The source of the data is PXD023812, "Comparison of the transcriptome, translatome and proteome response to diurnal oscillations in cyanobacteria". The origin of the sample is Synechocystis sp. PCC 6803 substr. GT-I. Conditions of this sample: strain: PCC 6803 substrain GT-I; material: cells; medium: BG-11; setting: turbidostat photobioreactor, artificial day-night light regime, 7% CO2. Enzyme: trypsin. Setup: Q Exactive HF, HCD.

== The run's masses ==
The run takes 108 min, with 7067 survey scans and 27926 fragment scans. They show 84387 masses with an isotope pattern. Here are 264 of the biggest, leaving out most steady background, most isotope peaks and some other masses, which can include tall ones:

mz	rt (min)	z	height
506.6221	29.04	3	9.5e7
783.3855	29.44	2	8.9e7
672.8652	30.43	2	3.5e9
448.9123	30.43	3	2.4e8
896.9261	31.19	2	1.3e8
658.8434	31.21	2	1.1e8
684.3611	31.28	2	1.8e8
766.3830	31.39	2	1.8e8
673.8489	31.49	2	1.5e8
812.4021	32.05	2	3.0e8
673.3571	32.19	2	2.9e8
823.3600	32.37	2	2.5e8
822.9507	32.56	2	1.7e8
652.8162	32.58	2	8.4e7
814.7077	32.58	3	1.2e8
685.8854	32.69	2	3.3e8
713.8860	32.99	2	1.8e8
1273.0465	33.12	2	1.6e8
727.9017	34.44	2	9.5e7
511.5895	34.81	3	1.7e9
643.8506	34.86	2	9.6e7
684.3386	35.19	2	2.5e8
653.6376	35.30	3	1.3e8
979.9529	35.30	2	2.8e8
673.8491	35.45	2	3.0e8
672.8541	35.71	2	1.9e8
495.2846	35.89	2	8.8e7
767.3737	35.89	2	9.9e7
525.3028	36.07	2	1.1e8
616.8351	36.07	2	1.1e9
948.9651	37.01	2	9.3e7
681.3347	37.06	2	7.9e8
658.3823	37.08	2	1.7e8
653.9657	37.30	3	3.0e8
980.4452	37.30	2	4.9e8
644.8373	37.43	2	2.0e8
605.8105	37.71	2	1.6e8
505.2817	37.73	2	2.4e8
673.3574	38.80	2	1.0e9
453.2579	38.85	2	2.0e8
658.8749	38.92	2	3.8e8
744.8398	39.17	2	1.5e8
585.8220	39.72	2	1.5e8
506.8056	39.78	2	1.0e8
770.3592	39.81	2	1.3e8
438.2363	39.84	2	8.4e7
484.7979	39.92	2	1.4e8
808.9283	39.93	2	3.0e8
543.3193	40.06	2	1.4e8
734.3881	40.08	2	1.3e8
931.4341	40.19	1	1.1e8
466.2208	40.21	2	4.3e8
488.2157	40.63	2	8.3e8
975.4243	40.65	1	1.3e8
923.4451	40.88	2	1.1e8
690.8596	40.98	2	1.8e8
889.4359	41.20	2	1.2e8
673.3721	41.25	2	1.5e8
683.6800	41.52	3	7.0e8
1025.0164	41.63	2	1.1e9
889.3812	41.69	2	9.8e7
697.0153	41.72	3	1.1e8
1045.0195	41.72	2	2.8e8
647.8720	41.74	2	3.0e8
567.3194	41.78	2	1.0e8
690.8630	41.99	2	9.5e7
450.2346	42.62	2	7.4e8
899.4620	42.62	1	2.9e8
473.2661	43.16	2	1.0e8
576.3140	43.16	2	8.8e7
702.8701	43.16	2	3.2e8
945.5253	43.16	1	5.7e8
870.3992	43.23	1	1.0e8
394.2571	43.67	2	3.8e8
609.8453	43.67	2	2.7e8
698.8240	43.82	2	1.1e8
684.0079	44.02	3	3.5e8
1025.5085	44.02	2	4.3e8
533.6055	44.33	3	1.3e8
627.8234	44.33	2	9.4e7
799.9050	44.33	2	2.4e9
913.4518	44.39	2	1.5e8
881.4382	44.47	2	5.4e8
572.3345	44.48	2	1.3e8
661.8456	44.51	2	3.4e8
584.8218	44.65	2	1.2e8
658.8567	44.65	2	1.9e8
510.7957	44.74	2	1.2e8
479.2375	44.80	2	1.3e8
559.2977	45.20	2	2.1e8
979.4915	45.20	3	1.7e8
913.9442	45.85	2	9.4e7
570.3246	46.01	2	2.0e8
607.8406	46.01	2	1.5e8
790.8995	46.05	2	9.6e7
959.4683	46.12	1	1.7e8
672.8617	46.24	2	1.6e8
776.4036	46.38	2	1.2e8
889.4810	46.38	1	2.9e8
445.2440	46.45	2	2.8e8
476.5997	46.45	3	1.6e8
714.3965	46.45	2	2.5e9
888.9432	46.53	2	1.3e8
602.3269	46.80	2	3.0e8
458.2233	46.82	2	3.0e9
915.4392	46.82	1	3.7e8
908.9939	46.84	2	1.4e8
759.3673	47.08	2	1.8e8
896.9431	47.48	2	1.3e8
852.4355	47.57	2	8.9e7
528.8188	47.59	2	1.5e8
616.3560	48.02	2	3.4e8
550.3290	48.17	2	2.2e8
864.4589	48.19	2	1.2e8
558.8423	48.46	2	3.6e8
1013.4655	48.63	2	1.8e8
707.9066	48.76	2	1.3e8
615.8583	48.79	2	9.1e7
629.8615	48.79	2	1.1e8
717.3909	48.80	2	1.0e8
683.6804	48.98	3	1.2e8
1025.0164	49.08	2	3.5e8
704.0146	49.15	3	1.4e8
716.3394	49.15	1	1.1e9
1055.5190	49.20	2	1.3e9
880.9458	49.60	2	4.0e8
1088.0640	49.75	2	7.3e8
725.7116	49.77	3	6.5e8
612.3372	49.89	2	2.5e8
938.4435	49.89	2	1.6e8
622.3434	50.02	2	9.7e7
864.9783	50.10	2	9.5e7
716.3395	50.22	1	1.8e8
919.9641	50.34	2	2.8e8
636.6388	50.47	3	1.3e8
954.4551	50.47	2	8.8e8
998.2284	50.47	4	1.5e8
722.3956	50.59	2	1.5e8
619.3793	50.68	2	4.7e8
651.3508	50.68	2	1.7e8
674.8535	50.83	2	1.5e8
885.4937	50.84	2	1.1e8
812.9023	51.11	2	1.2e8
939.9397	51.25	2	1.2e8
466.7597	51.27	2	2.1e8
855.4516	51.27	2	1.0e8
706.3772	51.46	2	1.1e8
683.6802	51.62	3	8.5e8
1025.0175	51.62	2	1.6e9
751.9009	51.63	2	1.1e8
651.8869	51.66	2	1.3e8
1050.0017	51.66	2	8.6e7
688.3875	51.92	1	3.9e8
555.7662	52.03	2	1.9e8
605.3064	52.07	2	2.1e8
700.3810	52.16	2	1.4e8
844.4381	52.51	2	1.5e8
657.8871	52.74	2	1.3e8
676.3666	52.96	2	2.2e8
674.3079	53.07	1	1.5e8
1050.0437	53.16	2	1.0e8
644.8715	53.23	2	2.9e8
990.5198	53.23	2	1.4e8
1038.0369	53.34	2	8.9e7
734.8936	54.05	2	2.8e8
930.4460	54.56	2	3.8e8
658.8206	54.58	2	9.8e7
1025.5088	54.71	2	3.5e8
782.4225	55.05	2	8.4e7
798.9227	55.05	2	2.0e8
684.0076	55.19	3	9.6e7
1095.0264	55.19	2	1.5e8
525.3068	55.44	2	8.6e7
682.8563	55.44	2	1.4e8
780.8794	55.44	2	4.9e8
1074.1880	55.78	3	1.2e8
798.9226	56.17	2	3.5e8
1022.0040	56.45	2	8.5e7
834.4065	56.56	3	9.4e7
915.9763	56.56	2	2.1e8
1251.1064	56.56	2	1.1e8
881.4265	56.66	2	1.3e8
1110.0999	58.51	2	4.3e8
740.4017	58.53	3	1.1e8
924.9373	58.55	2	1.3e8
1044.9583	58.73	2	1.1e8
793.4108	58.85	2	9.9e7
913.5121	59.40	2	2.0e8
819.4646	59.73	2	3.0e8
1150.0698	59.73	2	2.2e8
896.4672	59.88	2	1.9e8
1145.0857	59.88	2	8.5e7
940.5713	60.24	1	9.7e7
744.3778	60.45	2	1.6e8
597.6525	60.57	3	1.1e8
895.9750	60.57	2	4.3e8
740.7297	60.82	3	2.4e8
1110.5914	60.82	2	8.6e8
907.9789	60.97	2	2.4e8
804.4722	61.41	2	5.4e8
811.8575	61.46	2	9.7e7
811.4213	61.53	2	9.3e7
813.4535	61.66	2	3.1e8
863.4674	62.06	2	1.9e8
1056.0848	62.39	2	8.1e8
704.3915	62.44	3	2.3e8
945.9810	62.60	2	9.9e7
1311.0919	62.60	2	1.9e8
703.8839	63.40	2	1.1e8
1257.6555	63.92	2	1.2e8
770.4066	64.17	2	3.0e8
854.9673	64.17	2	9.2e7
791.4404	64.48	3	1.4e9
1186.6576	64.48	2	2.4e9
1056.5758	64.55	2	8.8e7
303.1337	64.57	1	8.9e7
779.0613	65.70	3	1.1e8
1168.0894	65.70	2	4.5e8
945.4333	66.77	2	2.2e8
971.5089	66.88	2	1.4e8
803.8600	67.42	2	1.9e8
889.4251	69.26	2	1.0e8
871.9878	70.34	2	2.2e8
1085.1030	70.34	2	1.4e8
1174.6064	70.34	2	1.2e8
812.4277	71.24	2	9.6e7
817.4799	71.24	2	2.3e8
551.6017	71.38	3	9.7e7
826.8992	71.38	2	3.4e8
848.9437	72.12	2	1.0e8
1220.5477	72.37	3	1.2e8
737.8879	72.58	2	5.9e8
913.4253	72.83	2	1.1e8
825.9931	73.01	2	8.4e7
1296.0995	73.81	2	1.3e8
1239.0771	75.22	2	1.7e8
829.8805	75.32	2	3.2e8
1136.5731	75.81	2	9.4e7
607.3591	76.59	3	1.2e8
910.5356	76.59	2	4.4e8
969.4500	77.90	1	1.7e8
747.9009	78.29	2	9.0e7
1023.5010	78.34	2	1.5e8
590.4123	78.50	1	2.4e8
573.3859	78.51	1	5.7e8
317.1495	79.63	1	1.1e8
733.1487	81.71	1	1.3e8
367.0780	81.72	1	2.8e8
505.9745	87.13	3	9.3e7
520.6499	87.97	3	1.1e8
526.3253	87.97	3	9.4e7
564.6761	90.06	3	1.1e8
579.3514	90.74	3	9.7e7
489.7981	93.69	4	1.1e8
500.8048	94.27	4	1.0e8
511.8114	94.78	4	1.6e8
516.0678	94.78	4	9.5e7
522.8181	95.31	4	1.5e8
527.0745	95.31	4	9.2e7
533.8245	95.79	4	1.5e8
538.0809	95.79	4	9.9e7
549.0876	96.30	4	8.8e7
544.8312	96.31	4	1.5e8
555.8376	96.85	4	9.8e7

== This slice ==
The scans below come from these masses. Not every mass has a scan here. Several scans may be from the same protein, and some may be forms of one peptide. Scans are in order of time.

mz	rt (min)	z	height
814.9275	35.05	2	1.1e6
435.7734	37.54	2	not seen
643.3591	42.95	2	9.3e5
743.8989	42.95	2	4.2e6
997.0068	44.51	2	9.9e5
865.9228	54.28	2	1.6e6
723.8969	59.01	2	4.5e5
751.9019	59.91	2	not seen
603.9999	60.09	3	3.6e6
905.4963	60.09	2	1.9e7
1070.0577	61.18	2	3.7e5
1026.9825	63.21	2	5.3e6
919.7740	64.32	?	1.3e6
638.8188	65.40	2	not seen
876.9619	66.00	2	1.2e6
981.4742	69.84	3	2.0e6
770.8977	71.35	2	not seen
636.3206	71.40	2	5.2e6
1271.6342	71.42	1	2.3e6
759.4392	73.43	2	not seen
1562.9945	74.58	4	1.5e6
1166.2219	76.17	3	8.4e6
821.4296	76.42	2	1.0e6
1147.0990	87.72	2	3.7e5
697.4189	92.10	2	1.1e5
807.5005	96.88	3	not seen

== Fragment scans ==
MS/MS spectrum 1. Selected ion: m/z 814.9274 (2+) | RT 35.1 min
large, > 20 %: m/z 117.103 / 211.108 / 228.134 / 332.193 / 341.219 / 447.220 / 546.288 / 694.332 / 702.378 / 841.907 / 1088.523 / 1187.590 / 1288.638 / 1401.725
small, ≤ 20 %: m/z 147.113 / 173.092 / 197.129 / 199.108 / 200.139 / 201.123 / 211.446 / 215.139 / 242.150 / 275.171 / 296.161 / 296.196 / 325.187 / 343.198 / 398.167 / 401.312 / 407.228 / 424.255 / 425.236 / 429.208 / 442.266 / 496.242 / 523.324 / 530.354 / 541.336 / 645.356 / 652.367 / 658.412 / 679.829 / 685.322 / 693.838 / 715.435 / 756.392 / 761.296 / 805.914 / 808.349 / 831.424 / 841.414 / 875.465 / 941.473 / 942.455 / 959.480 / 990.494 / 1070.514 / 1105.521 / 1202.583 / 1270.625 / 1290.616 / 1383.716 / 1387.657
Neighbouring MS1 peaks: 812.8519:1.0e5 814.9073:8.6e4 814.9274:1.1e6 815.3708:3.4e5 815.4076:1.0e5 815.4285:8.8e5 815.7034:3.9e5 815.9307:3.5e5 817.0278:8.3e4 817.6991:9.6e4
Candidate: VQLTVEQEGVVN(deam)GQK
Estimated confidence: 0.99
Assignments:
147.113: y1
197.129: internal-LT-H2O
200.139: a2
201.123: internal-TV
211.108: b2-NH3
215.139: internal-LT
228.134: b2
242.150: internal-QL
275.171: y2
325.187: internal-QLT-H2O
332.193: y3
341.219: b3
343.198: internal-QLT
424.255: b4-H2O
425.236: b4-NH3
429.208: y4-H2O
442.266: b4
447.220: y4
523.324: b5-H2O
541.336: b5
546.288: y5
645.356: y6
652.367: b6-H2O
702.378: y7
756.392: y14-H2O^2
831.424: y8
941.473: y9-H2O
942.455: y9-NH3
959.480: y9
1070.514: y10-H2O
1088.523: y10
1187.590: y11
1270.625: y12-H2O
1288.638: y12
1383.716: y13-H2O
1401.725: y13

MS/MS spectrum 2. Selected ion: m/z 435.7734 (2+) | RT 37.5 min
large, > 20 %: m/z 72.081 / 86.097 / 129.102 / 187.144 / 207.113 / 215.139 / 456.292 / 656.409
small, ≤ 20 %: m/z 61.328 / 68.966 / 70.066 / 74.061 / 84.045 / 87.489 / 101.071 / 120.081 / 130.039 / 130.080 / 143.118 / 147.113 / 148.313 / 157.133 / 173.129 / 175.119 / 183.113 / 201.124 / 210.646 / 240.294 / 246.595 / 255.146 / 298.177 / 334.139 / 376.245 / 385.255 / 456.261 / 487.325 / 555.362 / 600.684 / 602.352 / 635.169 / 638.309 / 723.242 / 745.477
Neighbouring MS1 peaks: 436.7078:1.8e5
Candidate: TLTVAIPR
Estimated confidence: 0.99
Assignments:
70.066: imm P
72.081: imm V
74.061: a1
86.097: imm L/I
173.129: internal-TV-CO
175.119: y1
183.113: internal-TV-H2O
187.144: a2
201.124: internal-TV
215.139: b2
255.146: y2-NH3
298.177: b3-H2O
376.245: y7-H2O^2
385.255: y3
456.292: y4
555.362: y5
656.409: y6

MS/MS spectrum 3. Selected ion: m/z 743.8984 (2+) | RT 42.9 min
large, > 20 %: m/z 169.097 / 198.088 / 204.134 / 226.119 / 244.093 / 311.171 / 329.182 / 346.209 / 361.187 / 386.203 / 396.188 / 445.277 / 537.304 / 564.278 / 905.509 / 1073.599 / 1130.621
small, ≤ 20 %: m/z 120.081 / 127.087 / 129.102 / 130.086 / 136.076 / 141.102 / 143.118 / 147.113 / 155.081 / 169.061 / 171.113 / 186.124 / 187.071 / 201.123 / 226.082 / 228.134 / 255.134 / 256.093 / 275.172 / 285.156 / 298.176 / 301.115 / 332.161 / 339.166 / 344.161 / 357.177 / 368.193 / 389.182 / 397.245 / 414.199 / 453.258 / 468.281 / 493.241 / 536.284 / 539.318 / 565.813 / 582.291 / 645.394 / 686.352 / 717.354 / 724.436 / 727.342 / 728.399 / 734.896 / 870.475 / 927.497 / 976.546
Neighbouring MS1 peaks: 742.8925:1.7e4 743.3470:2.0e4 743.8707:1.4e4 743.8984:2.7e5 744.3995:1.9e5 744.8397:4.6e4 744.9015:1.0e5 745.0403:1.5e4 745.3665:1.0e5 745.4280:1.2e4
Candidate: EGGLGPAYPSIVAAGK
Estimated confidence: 0.99
Assignments:
127.087: internal-GP-CO
129.102: y1-H2O
130.086: y1-NH3
136.076: imm Y
141.102: internal-PA-CO
143.118: internal-GL-CO
147.113: y1
155.081: internal-GP
169.061: b2-H2O
169.097: internal-PA
171.113: internal-GL
186.124: y2-H2O
187.071: b2
201.123: internal-SI
204.134: y2
226.082: b3-H2O
226.119: internal-GPA
228.134: internal-GGL
244.093: b3
275.172: y3
285.156: internal-GGLG
298.176: internal-PSI
329.182: y4-NH3
332.161: internal-PAY
339.166: b4-H2O
346.209: y4
357.177: b4
386.203: a5
389.182: internal-GPAY
396.188: b5-H2O
397.245: internal-PSIV
414.199: b5
445.277: y5
453.258: y9^2
468.281: internal-PSIVA
493.241: b6-H2O
537.304: y11^2
539.318: internal-PSIVAA
564.278: b7-H2O
565.813: y12^2
582.291: b7
645.394: y7
724.436: y8-H2O
727.342: b8-H2O
734.896: precursor-H2O^2
905.509: y9
976.546: y10
1073.599: y11
1130.621: y12

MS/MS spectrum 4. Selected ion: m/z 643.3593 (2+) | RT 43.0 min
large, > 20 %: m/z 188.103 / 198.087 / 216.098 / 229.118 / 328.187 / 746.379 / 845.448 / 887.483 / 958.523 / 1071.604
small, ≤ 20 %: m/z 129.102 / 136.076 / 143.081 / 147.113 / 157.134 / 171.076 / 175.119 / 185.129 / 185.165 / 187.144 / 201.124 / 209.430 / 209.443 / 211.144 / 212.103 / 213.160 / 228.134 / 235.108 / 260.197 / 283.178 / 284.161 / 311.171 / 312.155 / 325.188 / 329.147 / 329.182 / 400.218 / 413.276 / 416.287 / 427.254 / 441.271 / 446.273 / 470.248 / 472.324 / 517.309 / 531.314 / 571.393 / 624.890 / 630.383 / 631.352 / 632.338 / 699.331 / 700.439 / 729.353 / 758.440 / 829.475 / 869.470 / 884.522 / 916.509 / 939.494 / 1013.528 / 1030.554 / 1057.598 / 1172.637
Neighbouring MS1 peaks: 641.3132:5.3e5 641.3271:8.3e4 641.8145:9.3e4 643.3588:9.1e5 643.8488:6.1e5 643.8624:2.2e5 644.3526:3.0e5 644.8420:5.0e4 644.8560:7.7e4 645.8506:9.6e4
Candidate: AALNSEEVALLR
Estimated confidence: 0.90
Assignments:
143.081: b2
175.119: y1
472.324: y4
571.393: y5
700.439: y6
829.475: y7
916.509: y8
1013.528: y9-NH3
1030.554: y9

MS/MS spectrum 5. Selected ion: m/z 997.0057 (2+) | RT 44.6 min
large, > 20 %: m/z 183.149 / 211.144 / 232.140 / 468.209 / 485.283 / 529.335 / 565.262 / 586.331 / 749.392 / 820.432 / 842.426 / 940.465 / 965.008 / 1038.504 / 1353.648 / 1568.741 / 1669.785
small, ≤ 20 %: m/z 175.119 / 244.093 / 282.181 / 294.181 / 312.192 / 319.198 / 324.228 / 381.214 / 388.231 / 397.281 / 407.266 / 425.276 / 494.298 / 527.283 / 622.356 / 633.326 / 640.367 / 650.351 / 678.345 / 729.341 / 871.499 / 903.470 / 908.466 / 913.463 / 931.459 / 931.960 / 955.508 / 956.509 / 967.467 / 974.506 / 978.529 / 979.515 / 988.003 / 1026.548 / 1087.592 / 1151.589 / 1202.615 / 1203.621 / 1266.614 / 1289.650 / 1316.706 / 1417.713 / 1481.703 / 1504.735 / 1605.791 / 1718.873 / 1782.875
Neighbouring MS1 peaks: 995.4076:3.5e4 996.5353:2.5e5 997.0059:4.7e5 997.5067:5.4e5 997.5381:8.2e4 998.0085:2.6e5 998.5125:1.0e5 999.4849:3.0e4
Candidate: IPLTSQSDLAM(ox)AYTPGVGR
Estimated confidence: 0.99
Assignments:
175.119: y1
183.149: a2
211.144: b2
232.140: y2
294.181: internal-PLT-H2O
312.192: internal-PLT
324.228: b3
388.231: y4
397.281: a4
407.266: b4-H2O
425.276: b4
485.283: y5
494.298: b5-H2O
527.283: internal-PLTSQ
586.331: y6
622.356: b6-H2O
640.367: b6
749.392: y7
820.432: y8
842.426: b8
903.470: y9-CH4SO
908.466: y18-CH4SO^2
931.459: y18-H2O^2
931.960: y18-NH3^2
940.465: y18^2
955.508: b9
956.509: b9 iso1
965.008: precursor-CH4SO^2
967.467: y9
974.506: y10-CH4SO
988.003: precursor-H2O^2
1026.548: b10
1038.504: y10
1087.592: y11-CH4SO
1151.589: y11
1202.615: y12-CH4SO
1203.621: y12-CH4SO iso1
1266.614: y12
1289.650: y13-CH4SO
1353.648: y13
1417.713: y14-CH4SO
1481.703: y14
1504.735: y15-CH4SO
1568.741: y15
1605.791: b15
1669.785: y16
1718.873: y17-CH4SO
1782.875: y17

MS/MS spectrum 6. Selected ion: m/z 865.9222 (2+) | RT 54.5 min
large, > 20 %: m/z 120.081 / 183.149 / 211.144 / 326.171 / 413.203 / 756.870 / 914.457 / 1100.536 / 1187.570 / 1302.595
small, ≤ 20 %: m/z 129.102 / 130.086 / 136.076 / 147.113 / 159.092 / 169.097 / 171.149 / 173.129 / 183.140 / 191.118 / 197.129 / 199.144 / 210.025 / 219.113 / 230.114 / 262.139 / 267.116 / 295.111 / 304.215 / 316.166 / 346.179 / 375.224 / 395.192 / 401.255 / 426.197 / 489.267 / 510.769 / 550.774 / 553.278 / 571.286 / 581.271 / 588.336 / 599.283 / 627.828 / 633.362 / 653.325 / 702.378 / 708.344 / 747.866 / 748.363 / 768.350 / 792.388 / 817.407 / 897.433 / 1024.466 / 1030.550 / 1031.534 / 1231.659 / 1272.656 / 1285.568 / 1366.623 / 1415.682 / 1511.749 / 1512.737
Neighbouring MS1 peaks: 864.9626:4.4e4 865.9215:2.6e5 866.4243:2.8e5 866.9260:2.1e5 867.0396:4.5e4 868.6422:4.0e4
Candidate: unknown

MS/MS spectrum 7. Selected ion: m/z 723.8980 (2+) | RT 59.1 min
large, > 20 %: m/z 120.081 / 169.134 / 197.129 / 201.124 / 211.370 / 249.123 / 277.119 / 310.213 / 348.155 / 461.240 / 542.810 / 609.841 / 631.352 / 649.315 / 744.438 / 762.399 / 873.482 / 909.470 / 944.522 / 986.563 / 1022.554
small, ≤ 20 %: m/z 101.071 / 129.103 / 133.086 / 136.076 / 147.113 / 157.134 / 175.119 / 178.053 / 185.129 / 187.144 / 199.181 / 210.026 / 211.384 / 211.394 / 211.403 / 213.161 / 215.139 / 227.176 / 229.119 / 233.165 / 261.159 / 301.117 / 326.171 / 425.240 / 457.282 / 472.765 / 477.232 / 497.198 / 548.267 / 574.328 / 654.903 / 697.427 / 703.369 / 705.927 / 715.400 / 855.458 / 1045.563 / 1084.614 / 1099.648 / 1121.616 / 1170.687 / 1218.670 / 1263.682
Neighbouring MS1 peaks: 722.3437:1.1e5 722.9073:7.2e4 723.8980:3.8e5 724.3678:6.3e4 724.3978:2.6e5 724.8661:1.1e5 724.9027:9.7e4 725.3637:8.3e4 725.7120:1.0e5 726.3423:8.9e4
Candidate: DIPVIFLTASNEK
Estimated confidence: 0.99
Assignments:
120.081: imm F
129.103: y1-H2O
147.113: y1
201.124: a2
229.119: b2
310.213: internal-IPV
326.171: b3
425.240: b4
457.282: internal-PVIF
477.232: y4
548.267: y5
609.841: y11^2
649.315: y6
762.399: y7
909.470: y8
1022.554: y9
1121.616: y10
1218.670: y11

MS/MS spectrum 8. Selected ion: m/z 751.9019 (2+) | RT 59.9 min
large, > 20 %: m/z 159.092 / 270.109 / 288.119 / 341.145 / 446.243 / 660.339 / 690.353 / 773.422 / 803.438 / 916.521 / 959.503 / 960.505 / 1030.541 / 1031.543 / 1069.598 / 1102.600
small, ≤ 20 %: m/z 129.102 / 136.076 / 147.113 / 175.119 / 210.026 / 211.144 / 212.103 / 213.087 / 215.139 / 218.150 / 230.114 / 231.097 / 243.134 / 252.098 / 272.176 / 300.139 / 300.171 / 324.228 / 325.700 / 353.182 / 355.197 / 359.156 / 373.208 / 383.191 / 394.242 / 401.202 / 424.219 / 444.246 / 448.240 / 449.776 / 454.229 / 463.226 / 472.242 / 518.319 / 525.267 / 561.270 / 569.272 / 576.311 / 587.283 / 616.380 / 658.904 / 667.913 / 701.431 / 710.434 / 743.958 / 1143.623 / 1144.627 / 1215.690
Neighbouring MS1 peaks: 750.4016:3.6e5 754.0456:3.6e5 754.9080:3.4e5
Candidate: EGTLWILNLSNSR
Estimated confidence: 0.98
Assignments:
159.092: imm W
175.119: y1
270.109: b3-H2O
288.119: b3
373.208: a4
383.191: b4-H2O
401.202: b4
463.226: y4
569.272: b5-H2O
576.311: y5
587.283: b5
690.353: y6
803.438: y7
916.521: y8
1102.600: y9
1215.690: y10

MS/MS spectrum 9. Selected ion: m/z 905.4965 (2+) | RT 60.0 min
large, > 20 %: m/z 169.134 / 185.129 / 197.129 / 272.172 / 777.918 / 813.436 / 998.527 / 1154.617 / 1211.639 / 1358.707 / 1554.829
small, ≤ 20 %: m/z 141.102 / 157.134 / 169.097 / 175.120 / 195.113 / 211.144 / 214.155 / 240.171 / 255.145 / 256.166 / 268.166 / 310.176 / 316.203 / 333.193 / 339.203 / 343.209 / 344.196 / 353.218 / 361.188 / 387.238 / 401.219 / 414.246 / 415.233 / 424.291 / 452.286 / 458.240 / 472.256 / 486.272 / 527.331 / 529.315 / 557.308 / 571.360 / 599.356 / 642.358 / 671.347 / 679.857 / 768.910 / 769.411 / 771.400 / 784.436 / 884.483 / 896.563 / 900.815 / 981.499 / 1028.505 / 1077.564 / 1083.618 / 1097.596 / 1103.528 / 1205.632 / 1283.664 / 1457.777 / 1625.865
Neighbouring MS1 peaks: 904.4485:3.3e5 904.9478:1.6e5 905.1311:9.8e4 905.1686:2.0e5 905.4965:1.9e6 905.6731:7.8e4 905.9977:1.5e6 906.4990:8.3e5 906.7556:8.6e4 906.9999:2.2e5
Candidate: AIAPVFGGVNLEDIAAPR
Estimated confidence: 0.99
Assignments:
141.102: internal-AP-CO
157.134: a2
169.097: internal-AP
169.134: internal-PV-CO
175.120: y1
185.129: b2
197.129: internal-PV
255.145: y2-NH3
256.166: b3
268.166: internal-APV
272.172: y2
343.209: y3
344.196: internal-PVF
353.218: b4
361.188: internal-VFGG
401.219: internal-PVFG
414.246: y4
415.233: internal-APVF
424.291: a5
452.286: b5
458.240: internal-PVFGG
527.331: y5
557.308: internal-PVFGGV
571.360: a6
599.356: b6
642.358: y6
671.347: y13-NH3^2
679.857: y13^2
768.910: y15-H2O^2
769.411: y15-NH3^2
771.400: y7
777.918: y15^2
813.436: y16^2
884.483: y8
981.499: y9-NH3
998.527: y9
1097.596: y10
1154.617: y11
1211.639: y12
1283.664: b13
1358.707: y13
1457.777: y14
1554.829: y15
1625.865: y16

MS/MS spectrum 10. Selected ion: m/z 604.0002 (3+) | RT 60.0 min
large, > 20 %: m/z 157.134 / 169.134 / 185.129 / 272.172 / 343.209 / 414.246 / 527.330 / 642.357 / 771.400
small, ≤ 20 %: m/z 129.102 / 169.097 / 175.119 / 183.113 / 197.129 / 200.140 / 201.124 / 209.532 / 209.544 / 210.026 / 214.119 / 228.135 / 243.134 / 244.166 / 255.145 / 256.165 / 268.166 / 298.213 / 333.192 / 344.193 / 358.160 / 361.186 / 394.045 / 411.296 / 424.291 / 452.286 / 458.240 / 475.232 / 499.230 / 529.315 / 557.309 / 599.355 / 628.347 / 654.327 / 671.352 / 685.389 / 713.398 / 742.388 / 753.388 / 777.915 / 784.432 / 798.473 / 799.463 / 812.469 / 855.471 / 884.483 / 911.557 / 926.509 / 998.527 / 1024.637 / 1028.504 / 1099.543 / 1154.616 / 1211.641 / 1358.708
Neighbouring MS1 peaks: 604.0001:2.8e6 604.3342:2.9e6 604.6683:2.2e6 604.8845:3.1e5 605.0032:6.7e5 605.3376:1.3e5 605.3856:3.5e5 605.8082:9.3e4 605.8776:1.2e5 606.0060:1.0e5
Same neutral mass as scan 9, at another charge and at about the same time. Recurring here: that scan's y6, y7, y8, y9, y11, y12, y13 and y15^2.
Candidate: AIAPVFGGVNLEDIAAPR
Estimated confidence: 0.99
Assignments:
157.134: a2
169.097: internal-AP
169.134: internal-PV-CO
175.119: y1
185.129: b2
197.129: internal-PV
200.140: internal-NL-CO
214.119: internal-VN
228.135: internal-NL
243.134: internal-LE
255.145: y2-NH3
256.165: b3
268.166: internal-APV
272.172: y2
343.209: y3
358.160: internal-LED
361.186: internal-VFGG
414.246: y4
424.291: a5
452.286: b5
458.240: internal-PVFGG
527.330: y5
557.309: internal-PVFGGV
599.355: b6
642.357: y6
713.398: b8
753.388: y7-H2O
771.400: y7
777.915: y15^2
812.469: b9
884.483: y8
926.509: b10
998.527: y9
1154.616: y11
1211.641: y12
1358.708: y13
Looks chimeric with: LALLLNVIDPK/2 at m/z 604.88, with y2 244.166, b3 298.213, b4 411.296, y6 685.389, y7 798.473, y8 911.557, y9 1024.637

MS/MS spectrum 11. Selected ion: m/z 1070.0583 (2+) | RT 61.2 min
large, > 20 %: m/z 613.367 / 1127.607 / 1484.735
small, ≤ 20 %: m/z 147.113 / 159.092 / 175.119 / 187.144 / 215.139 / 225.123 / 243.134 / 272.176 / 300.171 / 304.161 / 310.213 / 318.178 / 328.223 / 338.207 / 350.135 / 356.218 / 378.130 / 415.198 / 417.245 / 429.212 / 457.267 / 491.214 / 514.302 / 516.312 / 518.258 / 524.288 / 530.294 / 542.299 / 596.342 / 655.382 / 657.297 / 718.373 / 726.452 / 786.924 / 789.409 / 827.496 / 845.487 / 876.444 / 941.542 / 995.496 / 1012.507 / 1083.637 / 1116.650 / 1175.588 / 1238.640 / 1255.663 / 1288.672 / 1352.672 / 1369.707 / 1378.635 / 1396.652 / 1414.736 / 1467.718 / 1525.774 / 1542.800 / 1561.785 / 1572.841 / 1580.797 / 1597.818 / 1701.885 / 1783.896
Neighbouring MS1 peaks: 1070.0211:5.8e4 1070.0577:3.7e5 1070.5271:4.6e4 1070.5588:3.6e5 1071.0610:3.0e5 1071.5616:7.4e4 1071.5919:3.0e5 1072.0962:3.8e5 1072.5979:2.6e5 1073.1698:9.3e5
Candidate: EILWLDNQGENTIPVLER
Estimated confidence: 0.99
Assignments:
159.092: imm W
175.119: y1
215.139: a2
225.123: b2-H2O
243.134: b2
272.176: internal-LW-CO
300.171: internal-LW
304.161: y2
310.213: internal-IPV
328.223: a3
338.207: b3-H2O
356.218: b3
415.198: internal-WLD
417.245: y3
514.302: a4
516.312: y4
524.288: b4-H2O
542.299: b4
596.342: y5-NH3
613.367: y5
655.382: b5
726.452: y6
827.496: y7
941.542: y8
1012.507: b8
1127.607: y10
1238.640: y11-NH3
1255.663: y11
1352.672: y12-NH3
1369.707: y12
1467.718: y13-NH3
1484.735: y13
1580.797: y14-NH3
1597.818: y14
1783.896: y15

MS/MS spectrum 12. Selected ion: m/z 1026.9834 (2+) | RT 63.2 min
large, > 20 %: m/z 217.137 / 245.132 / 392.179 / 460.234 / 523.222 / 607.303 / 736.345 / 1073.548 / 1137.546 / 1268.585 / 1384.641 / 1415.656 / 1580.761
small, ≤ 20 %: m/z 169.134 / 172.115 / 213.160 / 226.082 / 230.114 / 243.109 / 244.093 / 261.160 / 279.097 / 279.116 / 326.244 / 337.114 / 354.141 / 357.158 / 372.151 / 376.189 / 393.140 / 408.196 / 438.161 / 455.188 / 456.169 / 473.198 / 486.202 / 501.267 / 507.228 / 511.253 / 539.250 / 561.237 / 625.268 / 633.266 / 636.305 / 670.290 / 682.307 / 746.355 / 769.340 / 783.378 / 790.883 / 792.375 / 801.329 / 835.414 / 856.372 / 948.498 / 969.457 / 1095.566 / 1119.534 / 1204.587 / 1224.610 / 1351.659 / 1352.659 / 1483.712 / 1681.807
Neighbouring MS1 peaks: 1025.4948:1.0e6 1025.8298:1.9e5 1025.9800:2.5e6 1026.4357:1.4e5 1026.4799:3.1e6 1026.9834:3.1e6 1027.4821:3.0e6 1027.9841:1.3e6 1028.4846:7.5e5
Candidate: ENQTPVC(cam)EFLVEFPGMR
Estimated confidence: 0.99
Assignments:
226.082: b2-H2O
244.093: b2
354.141: b3-H2O
357.158: internal-PVC(cam)
372.151: b3
376.189: internal-VEF
455.188: b4-H2O
456.169: b4-NH3
460.234: y4
473.198: b4
486.202: internal-PVC(cam)E
607.303: y5
736.345: y6
746.355: internal-PVC(cam)EFL
790.883: y13^2
835.414: y7
948.498: y8
1095.566: y9
1224.610: y10
1384.641: y11
1483.712: y12
1580.761: y13
1681.807: y14

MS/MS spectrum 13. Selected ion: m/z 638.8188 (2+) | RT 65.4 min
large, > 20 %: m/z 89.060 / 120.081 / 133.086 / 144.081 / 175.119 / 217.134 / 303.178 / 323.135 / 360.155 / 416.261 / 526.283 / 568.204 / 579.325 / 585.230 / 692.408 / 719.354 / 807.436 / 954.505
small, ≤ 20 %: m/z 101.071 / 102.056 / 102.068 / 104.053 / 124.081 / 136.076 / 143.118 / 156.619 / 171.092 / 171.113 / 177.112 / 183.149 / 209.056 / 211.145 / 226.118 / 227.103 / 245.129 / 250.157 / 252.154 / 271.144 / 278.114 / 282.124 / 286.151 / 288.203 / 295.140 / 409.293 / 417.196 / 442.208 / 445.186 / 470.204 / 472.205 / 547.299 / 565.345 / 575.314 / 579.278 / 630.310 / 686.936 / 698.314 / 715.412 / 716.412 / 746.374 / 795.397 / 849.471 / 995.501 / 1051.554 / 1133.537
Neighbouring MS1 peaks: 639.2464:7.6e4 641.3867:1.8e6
Candidate: (pyro)-QNPFDLYLQR
Estimated confidence: 0.99
Assignments:
101.071: imm Q
120.081: imm F
136.076: imm Y
175.119: y1
209.056: b2-NH3
217.134: internal-PF-CO
245.129: internal-PF
286.151: y2-NH3
295.140: a3
303.178: y2
323.135: b3
360.155: internal-PFD
416.261: y3
442.208: a4
470.204: b4
526.283: y8^2
568.204: b5-NH3
579.325: y4
585.230: b5
630.310: precursor-NH3^2
692.408: y5
698.314: b6
807.436: y6
954.505: y7
1051.554: y8

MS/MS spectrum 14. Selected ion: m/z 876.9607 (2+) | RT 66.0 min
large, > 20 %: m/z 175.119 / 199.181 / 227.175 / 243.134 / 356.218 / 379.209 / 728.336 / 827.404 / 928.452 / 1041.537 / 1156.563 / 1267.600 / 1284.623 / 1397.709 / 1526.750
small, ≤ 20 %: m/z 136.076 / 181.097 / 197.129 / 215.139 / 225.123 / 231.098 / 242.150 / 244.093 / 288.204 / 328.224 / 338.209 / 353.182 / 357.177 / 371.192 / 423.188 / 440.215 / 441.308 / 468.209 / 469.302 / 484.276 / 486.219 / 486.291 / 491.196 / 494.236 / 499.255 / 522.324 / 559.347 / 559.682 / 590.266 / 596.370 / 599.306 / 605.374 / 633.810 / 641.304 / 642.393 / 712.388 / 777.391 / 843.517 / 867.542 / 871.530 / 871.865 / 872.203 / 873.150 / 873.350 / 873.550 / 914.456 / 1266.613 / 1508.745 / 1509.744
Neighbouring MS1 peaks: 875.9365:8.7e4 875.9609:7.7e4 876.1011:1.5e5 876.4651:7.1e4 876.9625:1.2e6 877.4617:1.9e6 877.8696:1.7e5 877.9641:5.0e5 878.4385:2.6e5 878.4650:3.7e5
Candidate: ILEIQDLTVSFDGFR
Estimated confidence: 0.99
Assignments:
175.119: y1
197.129: internal-LT-H2O
199.181: a2
215.139: internal-LT
225.123: internal-LE-H2O
227.175: b2
242.150: internal-IQ
243.134: internal-LE
244.093: internal-QD
328.224: a3
338.209: b3-H2O
353.182: internal-EIQ-H2O
356.218: b3
357.177: internal-IQD
371.192: internal-EIQ
379.209: y3
441.308: a4
469.302: b4
484.276: internal-LEIQ
486.219: internal-EIQD
494.236: y4
633.810: y11-H2O^2
641.304: y5
712.388: b6
728.336: y6
827.404: y7
928.452: y8
1041.537: y9
1156.563: y10
1266.613: y11-H2O
1267.600: y11-NH3
1284.623: y11
1397.709: y12
1508.745: y13-H2O
1509.744: y13-H2O iso1
1526.750: y13

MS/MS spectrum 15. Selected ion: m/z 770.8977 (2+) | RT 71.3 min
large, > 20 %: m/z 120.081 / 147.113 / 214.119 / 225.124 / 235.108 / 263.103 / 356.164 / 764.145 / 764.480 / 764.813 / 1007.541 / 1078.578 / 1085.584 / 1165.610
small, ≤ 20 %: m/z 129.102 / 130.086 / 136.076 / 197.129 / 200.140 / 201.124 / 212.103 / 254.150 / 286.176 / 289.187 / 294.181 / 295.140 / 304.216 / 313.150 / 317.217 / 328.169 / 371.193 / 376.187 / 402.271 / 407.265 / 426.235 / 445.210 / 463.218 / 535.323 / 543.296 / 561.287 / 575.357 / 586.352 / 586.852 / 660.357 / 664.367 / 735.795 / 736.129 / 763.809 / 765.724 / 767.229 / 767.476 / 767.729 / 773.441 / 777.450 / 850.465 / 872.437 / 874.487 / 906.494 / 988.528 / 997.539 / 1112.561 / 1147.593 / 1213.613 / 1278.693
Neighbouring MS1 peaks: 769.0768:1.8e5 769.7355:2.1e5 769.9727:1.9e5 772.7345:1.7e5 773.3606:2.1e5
Candidate: DFLSATELEQLFK
Estimated confidence: 0.99
Assignments:
120.081: imm F
129.102: y1-H2O
130.086: y1-NH3
147.113: y1
201.124: internal-LS
235.108: a2
263.103: b2
294.181: y2
371.193: internal-LEQ
376.187: b3
407.265: y3
445.210: b4-H2O
463.218: b4
535.323: y4
664.367: y5
777.450: y6
906.494: y7
1007.541: y8
1078.578: y9
1147.593: y10-H2O
1165.610: y10
1278.693: y11

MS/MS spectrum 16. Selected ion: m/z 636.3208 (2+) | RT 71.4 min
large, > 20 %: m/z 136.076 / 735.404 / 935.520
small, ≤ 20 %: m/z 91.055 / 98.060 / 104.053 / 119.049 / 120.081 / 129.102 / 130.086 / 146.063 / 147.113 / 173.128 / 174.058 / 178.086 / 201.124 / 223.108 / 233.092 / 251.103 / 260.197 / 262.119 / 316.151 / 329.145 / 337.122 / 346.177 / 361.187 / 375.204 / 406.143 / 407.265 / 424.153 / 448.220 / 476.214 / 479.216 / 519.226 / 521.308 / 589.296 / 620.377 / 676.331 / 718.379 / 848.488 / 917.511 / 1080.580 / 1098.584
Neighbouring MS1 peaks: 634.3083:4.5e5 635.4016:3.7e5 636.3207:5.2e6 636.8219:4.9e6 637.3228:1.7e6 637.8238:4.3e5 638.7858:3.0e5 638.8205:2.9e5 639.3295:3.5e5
Candidate: (ac)-MYSLDVNFLK
Estimated confidence: 0.99
Assignments:
104.053: imm M
120.081: imm F
129.102: y1-H2O
130.086: y1-NH3
136.076: imm Y
146.063: a1
147.113: y1
173.128: internal-SL-CO
174.058: b1
201.124: internal-SL
223.108: internal-YS-CO
233.092: internal-YS-H2O
251.103: internal-YS
260.197: y2
262.119: internal-NF
316.151: internal-SLD
329.145: internal-DVN
337.122: b2
361.187: internal-VNF
375.204: internal-NFL
406.143: b3-H2O
407.265: y3
424.153: b3
476.214: internal-DVNF
479.216: internal-YSLD
519.226: b4-H2O
521.308: y4
620.377: y5
718.379: y6-NH3
735.404: y6
848.488: y7
917.511: y8-H2O
935.520: y8
1080.580: y9-H2O
1098.584: y9

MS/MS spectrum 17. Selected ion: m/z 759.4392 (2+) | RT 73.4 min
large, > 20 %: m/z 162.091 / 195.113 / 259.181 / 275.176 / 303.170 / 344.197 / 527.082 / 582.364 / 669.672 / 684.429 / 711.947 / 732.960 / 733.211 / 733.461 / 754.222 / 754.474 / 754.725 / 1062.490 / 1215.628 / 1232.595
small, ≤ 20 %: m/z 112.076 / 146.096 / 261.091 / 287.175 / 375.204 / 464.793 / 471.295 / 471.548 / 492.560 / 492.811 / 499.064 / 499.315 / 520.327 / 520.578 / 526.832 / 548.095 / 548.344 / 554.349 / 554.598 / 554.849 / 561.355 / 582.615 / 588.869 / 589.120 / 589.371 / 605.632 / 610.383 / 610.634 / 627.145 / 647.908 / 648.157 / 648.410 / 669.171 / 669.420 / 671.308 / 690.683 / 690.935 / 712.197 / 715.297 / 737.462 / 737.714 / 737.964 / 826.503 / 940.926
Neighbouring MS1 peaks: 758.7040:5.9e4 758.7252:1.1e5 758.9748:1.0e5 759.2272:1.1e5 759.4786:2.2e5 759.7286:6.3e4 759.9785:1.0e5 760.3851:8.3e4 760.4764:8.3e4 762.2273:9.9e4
Candidate: LFNLGFPADLLLGK
Estimated confidence: 0.60
Assignments:
375.204: b3
826.503: y8

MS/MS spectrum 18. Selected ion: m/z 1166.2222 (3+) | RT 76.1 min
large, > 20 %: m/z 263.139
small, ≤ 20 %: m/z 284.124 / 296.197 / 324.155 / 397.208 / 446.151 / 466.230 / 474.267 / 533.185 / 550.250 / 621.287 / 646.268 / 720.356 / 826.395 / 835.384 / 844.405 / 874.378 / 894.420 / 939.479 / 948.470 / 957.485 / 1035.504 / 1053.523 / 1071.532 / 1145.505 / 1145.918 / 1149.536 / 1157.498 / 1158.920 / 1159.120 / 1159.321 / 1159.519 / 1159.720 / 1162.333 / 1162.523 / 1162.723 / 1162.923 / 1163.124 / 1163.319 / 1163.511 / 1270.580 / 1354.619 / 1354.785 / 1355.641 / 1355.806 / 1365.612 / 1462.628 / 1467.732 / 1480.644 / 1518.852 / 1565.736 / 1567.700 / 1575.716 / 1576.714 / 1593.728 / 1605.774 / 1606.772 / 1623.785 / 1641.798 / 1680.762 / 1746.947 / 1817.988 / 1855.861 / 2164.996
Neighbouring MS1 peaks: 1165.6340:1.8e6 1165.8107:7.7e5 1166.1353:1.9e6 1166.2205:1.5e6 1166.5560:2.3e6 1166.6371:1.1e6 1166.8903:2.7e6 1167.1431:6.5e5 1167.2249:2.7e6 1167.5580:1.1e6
Candidate: ISLVDSGN(deam)GINPGELSSPPEPEAVDLSNTDDIPF
Estimated confidence: 0.55
Assignments:
263.139: y2
284.124: internal-PGE
296.197: b3-H2O
324.155: internal-PPE
397.208: internal-PGEL
446.151: internal-NTDD
550.250: internal-PPEPE
621.287: internal-PPEPEA
826.395: b9-H2O
844.405: b9
939.479: b10-H2O
957.485: b10
1053.523: b11-H2O
1071.532: b11
1467.732: b15
1623.785: b17-H2O
1641.798: b17
1855.861: y17

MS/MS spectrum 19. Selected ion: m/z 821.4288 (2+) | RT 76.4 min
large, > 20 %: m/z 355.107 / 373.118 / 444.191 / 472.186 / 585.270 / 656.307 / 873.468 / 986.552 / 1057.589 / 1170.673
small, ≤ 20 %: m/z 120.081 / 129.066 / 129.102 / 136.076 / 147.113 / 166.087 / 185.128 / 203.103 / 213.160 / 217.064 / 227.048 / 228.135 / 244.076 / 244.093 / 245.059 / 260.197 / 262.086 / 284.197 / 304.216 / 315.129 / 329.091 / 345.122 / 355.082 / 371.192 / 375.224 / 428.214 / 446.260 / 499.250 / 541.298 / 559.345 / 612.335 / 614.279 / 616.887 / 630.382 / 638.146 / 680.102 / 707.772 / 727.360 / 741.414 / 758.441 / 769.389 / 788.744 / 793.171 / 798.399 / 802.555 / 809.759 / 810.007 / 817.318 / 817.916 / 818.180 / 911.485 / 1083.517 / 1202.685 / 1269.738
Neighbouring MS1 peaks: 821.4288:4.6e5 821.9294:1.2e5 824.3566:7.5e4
Candidate: C(pyrocam)TQVLAIDQAIADLK
Estimated confidence: 0.75
Assignments:
129.102: y1-H2O
147.113: y1
185.128: internal-LA
213.160: internal-VL
217.064: a2
227.048: b2-H2O
228.135: internal-QV
244.093: internal-DQ
245.059: b2
260.197: y2
284.197: internal-VLA
315.129: internal-DQA
345.122: a3
355.107: b3-H2O
371.192: internal-AIAD
373.118: b3
375.224: y3
428.214: internal-AIDQ
444.191: a4
446.260: y4
472.186: b4
559.345: y5
585.270: b5
630.382: y6
656.307: b6
741.414: y7-NH3
758.441: y7
769.389: b7
873.468: y8
986.552: y9
1057.589: y10
1083.517: b10
1170.673: y11
1269.738: y12

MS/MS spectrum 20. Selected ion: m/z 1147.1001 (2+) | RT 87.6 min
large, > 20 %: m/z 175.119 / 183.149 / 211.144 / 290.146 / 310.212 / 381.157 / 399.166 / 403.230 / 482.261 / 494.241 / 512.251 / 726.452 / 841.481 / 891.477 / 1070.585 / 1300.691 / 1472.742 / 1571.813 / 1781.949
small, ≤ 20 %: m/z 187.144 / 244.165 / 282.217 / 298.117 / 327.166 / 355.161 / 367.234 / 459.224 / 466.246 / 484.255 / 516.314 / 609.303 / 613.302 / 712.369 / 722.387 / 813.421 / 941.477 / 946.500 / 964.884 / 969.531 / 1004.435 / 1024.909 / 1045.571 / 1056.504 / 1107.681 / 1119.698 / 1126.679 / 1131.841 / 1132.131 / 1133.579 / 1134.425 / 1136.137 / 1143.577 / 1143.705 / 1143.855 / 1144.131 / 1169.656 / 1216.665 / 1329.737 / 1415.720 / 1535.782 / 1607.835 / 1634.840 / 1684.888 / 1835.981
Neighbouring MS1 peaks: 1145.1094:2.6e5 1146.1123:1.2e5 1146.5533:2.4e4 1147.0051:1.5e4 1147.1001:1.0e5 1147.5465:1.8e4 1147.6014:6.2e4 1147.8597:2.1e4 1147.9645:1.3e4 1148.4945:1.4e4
Candidate: (pyro)-QWTIPLVGDMVTQDPLIIDR
Estimated confidence: 0.99
Assignments:
175.119: y1
183.149: internal-IP-CO
211.144: internal-IP
290.146: y2
298.117: b2
310.212: internal-PLV
367.234: internal-PLVG
381.157: b3-H2O
399.166: b3
403.230: y3
482.261: internal-PLVGD
484.255: a4
494.241: b4-H2O
512.251: b4
516.314: y4
609.303: b5
613.302: internal-PLVGDM
722.387: b6
726.452: y6
841.481: y7
891.477: y16^2
969.531: y8
1070.585: y9
1169.656: y10
1300.691: y11
1415.720: y12
1472.742: y13
1571.813: y14
1684.888: y15
1781.949: y16

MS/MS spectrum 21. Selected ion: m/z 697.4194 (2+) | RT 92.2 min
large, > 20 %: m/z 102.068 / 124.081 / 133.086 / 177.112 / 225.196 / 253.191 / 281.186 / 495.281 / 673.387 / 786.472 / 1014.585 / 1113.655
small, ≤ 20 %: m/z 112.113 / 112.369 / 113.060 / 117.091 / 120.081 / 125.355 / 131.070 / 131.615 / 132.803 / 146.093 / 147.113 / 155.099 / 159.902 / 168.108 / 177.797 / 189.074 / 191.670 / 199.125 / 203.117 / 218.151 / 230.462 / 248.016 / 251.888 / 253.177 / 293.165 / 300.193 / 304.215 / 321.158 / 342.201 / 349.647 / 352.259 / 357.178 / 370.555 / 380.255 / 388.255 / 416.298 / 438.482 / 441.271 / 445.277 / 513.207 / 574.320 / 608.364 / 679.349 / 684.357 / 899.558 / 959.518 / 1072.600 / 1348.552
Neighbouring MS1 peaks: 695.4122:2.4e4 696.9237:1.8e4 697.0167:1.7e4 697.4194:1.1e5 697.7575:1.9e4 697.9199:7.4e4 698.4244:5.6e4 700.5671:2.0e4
Candidate: unidentified

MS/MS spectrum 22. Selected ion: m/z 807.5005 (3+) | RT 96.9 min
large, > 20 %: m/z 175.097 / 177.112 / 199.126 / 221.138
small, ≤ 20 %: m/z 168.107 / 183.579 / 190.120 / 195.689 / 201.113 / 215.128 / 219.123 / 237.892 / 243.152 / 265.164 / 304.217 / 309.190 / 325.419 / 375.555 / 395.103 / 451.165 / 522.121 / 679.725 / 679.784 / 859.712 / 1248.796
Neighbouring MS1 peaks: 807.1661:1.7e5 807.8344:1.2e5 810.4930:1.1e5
Candidate: not identified

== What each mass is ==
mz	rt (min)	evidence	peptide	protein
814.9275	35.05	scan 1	VQLTVEQEGVVN(deam)GQK	Slr1301 protein (P72839)
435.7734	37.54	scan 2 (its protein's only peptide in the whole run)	TLTVAIPR	Slr1081 protein (P72918) (rests on one peptide)
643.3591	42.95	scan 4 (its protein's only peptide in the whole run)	AALNSEEVALLR	trmJ (rests on one peptide)
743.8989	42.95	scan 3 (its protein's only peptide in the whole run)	EGGLGPAYPSIVAAGK	pepP (rests on one peptide)
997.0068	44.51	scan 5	IPLTSQSDLAM(ox)AYTPGVGR	Malic enzyme (P72661)
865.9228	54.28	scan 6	unknown	-
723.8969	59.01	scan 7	DIPVIFLTASNEK	Circadian input-output histidine kinase CikA (P73828)
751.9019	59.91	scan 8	EGTLWILNLSNSR	Slr1301 protein (P72839)
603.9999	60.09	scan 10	AIAPVFGGVNLEDIAAPR	Malic enzyme (P72661)
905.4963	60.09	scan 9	AIAPVFGGVNLEDIAAPR	Malic enzyme (P72661)
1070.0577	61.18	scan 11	EILWLDNQGENTIPVLER	Slr0816 protein (P74049)
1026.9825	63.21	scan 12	ENQTPVC(cam)EFLVEFPGMR	slr1034
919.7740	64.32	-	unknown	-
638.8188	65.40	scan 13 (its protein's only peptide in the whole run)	(pyro)-QNPFDLYLQR	Slr0243 protein (P72698) (rests on one peptide)
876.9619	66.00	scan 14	ILEIQDLTVSFDGFR	livG
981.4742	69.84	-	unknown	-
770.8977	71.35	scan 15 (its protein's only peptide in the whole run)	DFLSATELEQLFK	Sll0428 protein (P74376) (rests on one peptide)
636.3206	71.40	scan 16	(ac)-MYSLDVNFLK	Slr1275 protein (P74187)
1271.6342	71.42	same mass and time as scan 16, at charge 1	(ac)-MYSLDVNFLK	Slr1275 protein (P74187)
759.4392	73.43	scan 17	LFNLGFPADLLLGK (uncertain)	Circadian input-output histidine kinase CikA (P73828), if the peptide is right
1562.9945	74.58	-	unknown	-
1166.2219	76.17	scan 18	ISLVDSGN(deam)GINPGELSSPPEPEAVDLSNTDDIPF (uncertain)	slr1034, if the peptide is right
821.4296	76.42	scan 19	C(pyrocam)TQVLAIDQAIADLK (uncertain)	Slr0816 protein (P74049), if the peptide is right
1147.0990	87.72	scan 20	(pyro)-QWTIPLVGDMVTQDPLIIDR	Slr2053 protein (P73096)
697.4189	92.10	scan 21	unknown	-
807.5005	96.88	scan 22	unknown	-

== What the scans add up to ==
- Scans 1 and 8: 2 peptides of Slr1301 protein (slr1301, P72839). These scans cover residues 53-65 and 261-275 of its 535 residues.
- Scans 5, 9 and 10: 2 peptides of Malic enzyme (me, P72661). These scans cover residues 103-121 and 201-218 of its 463 residues.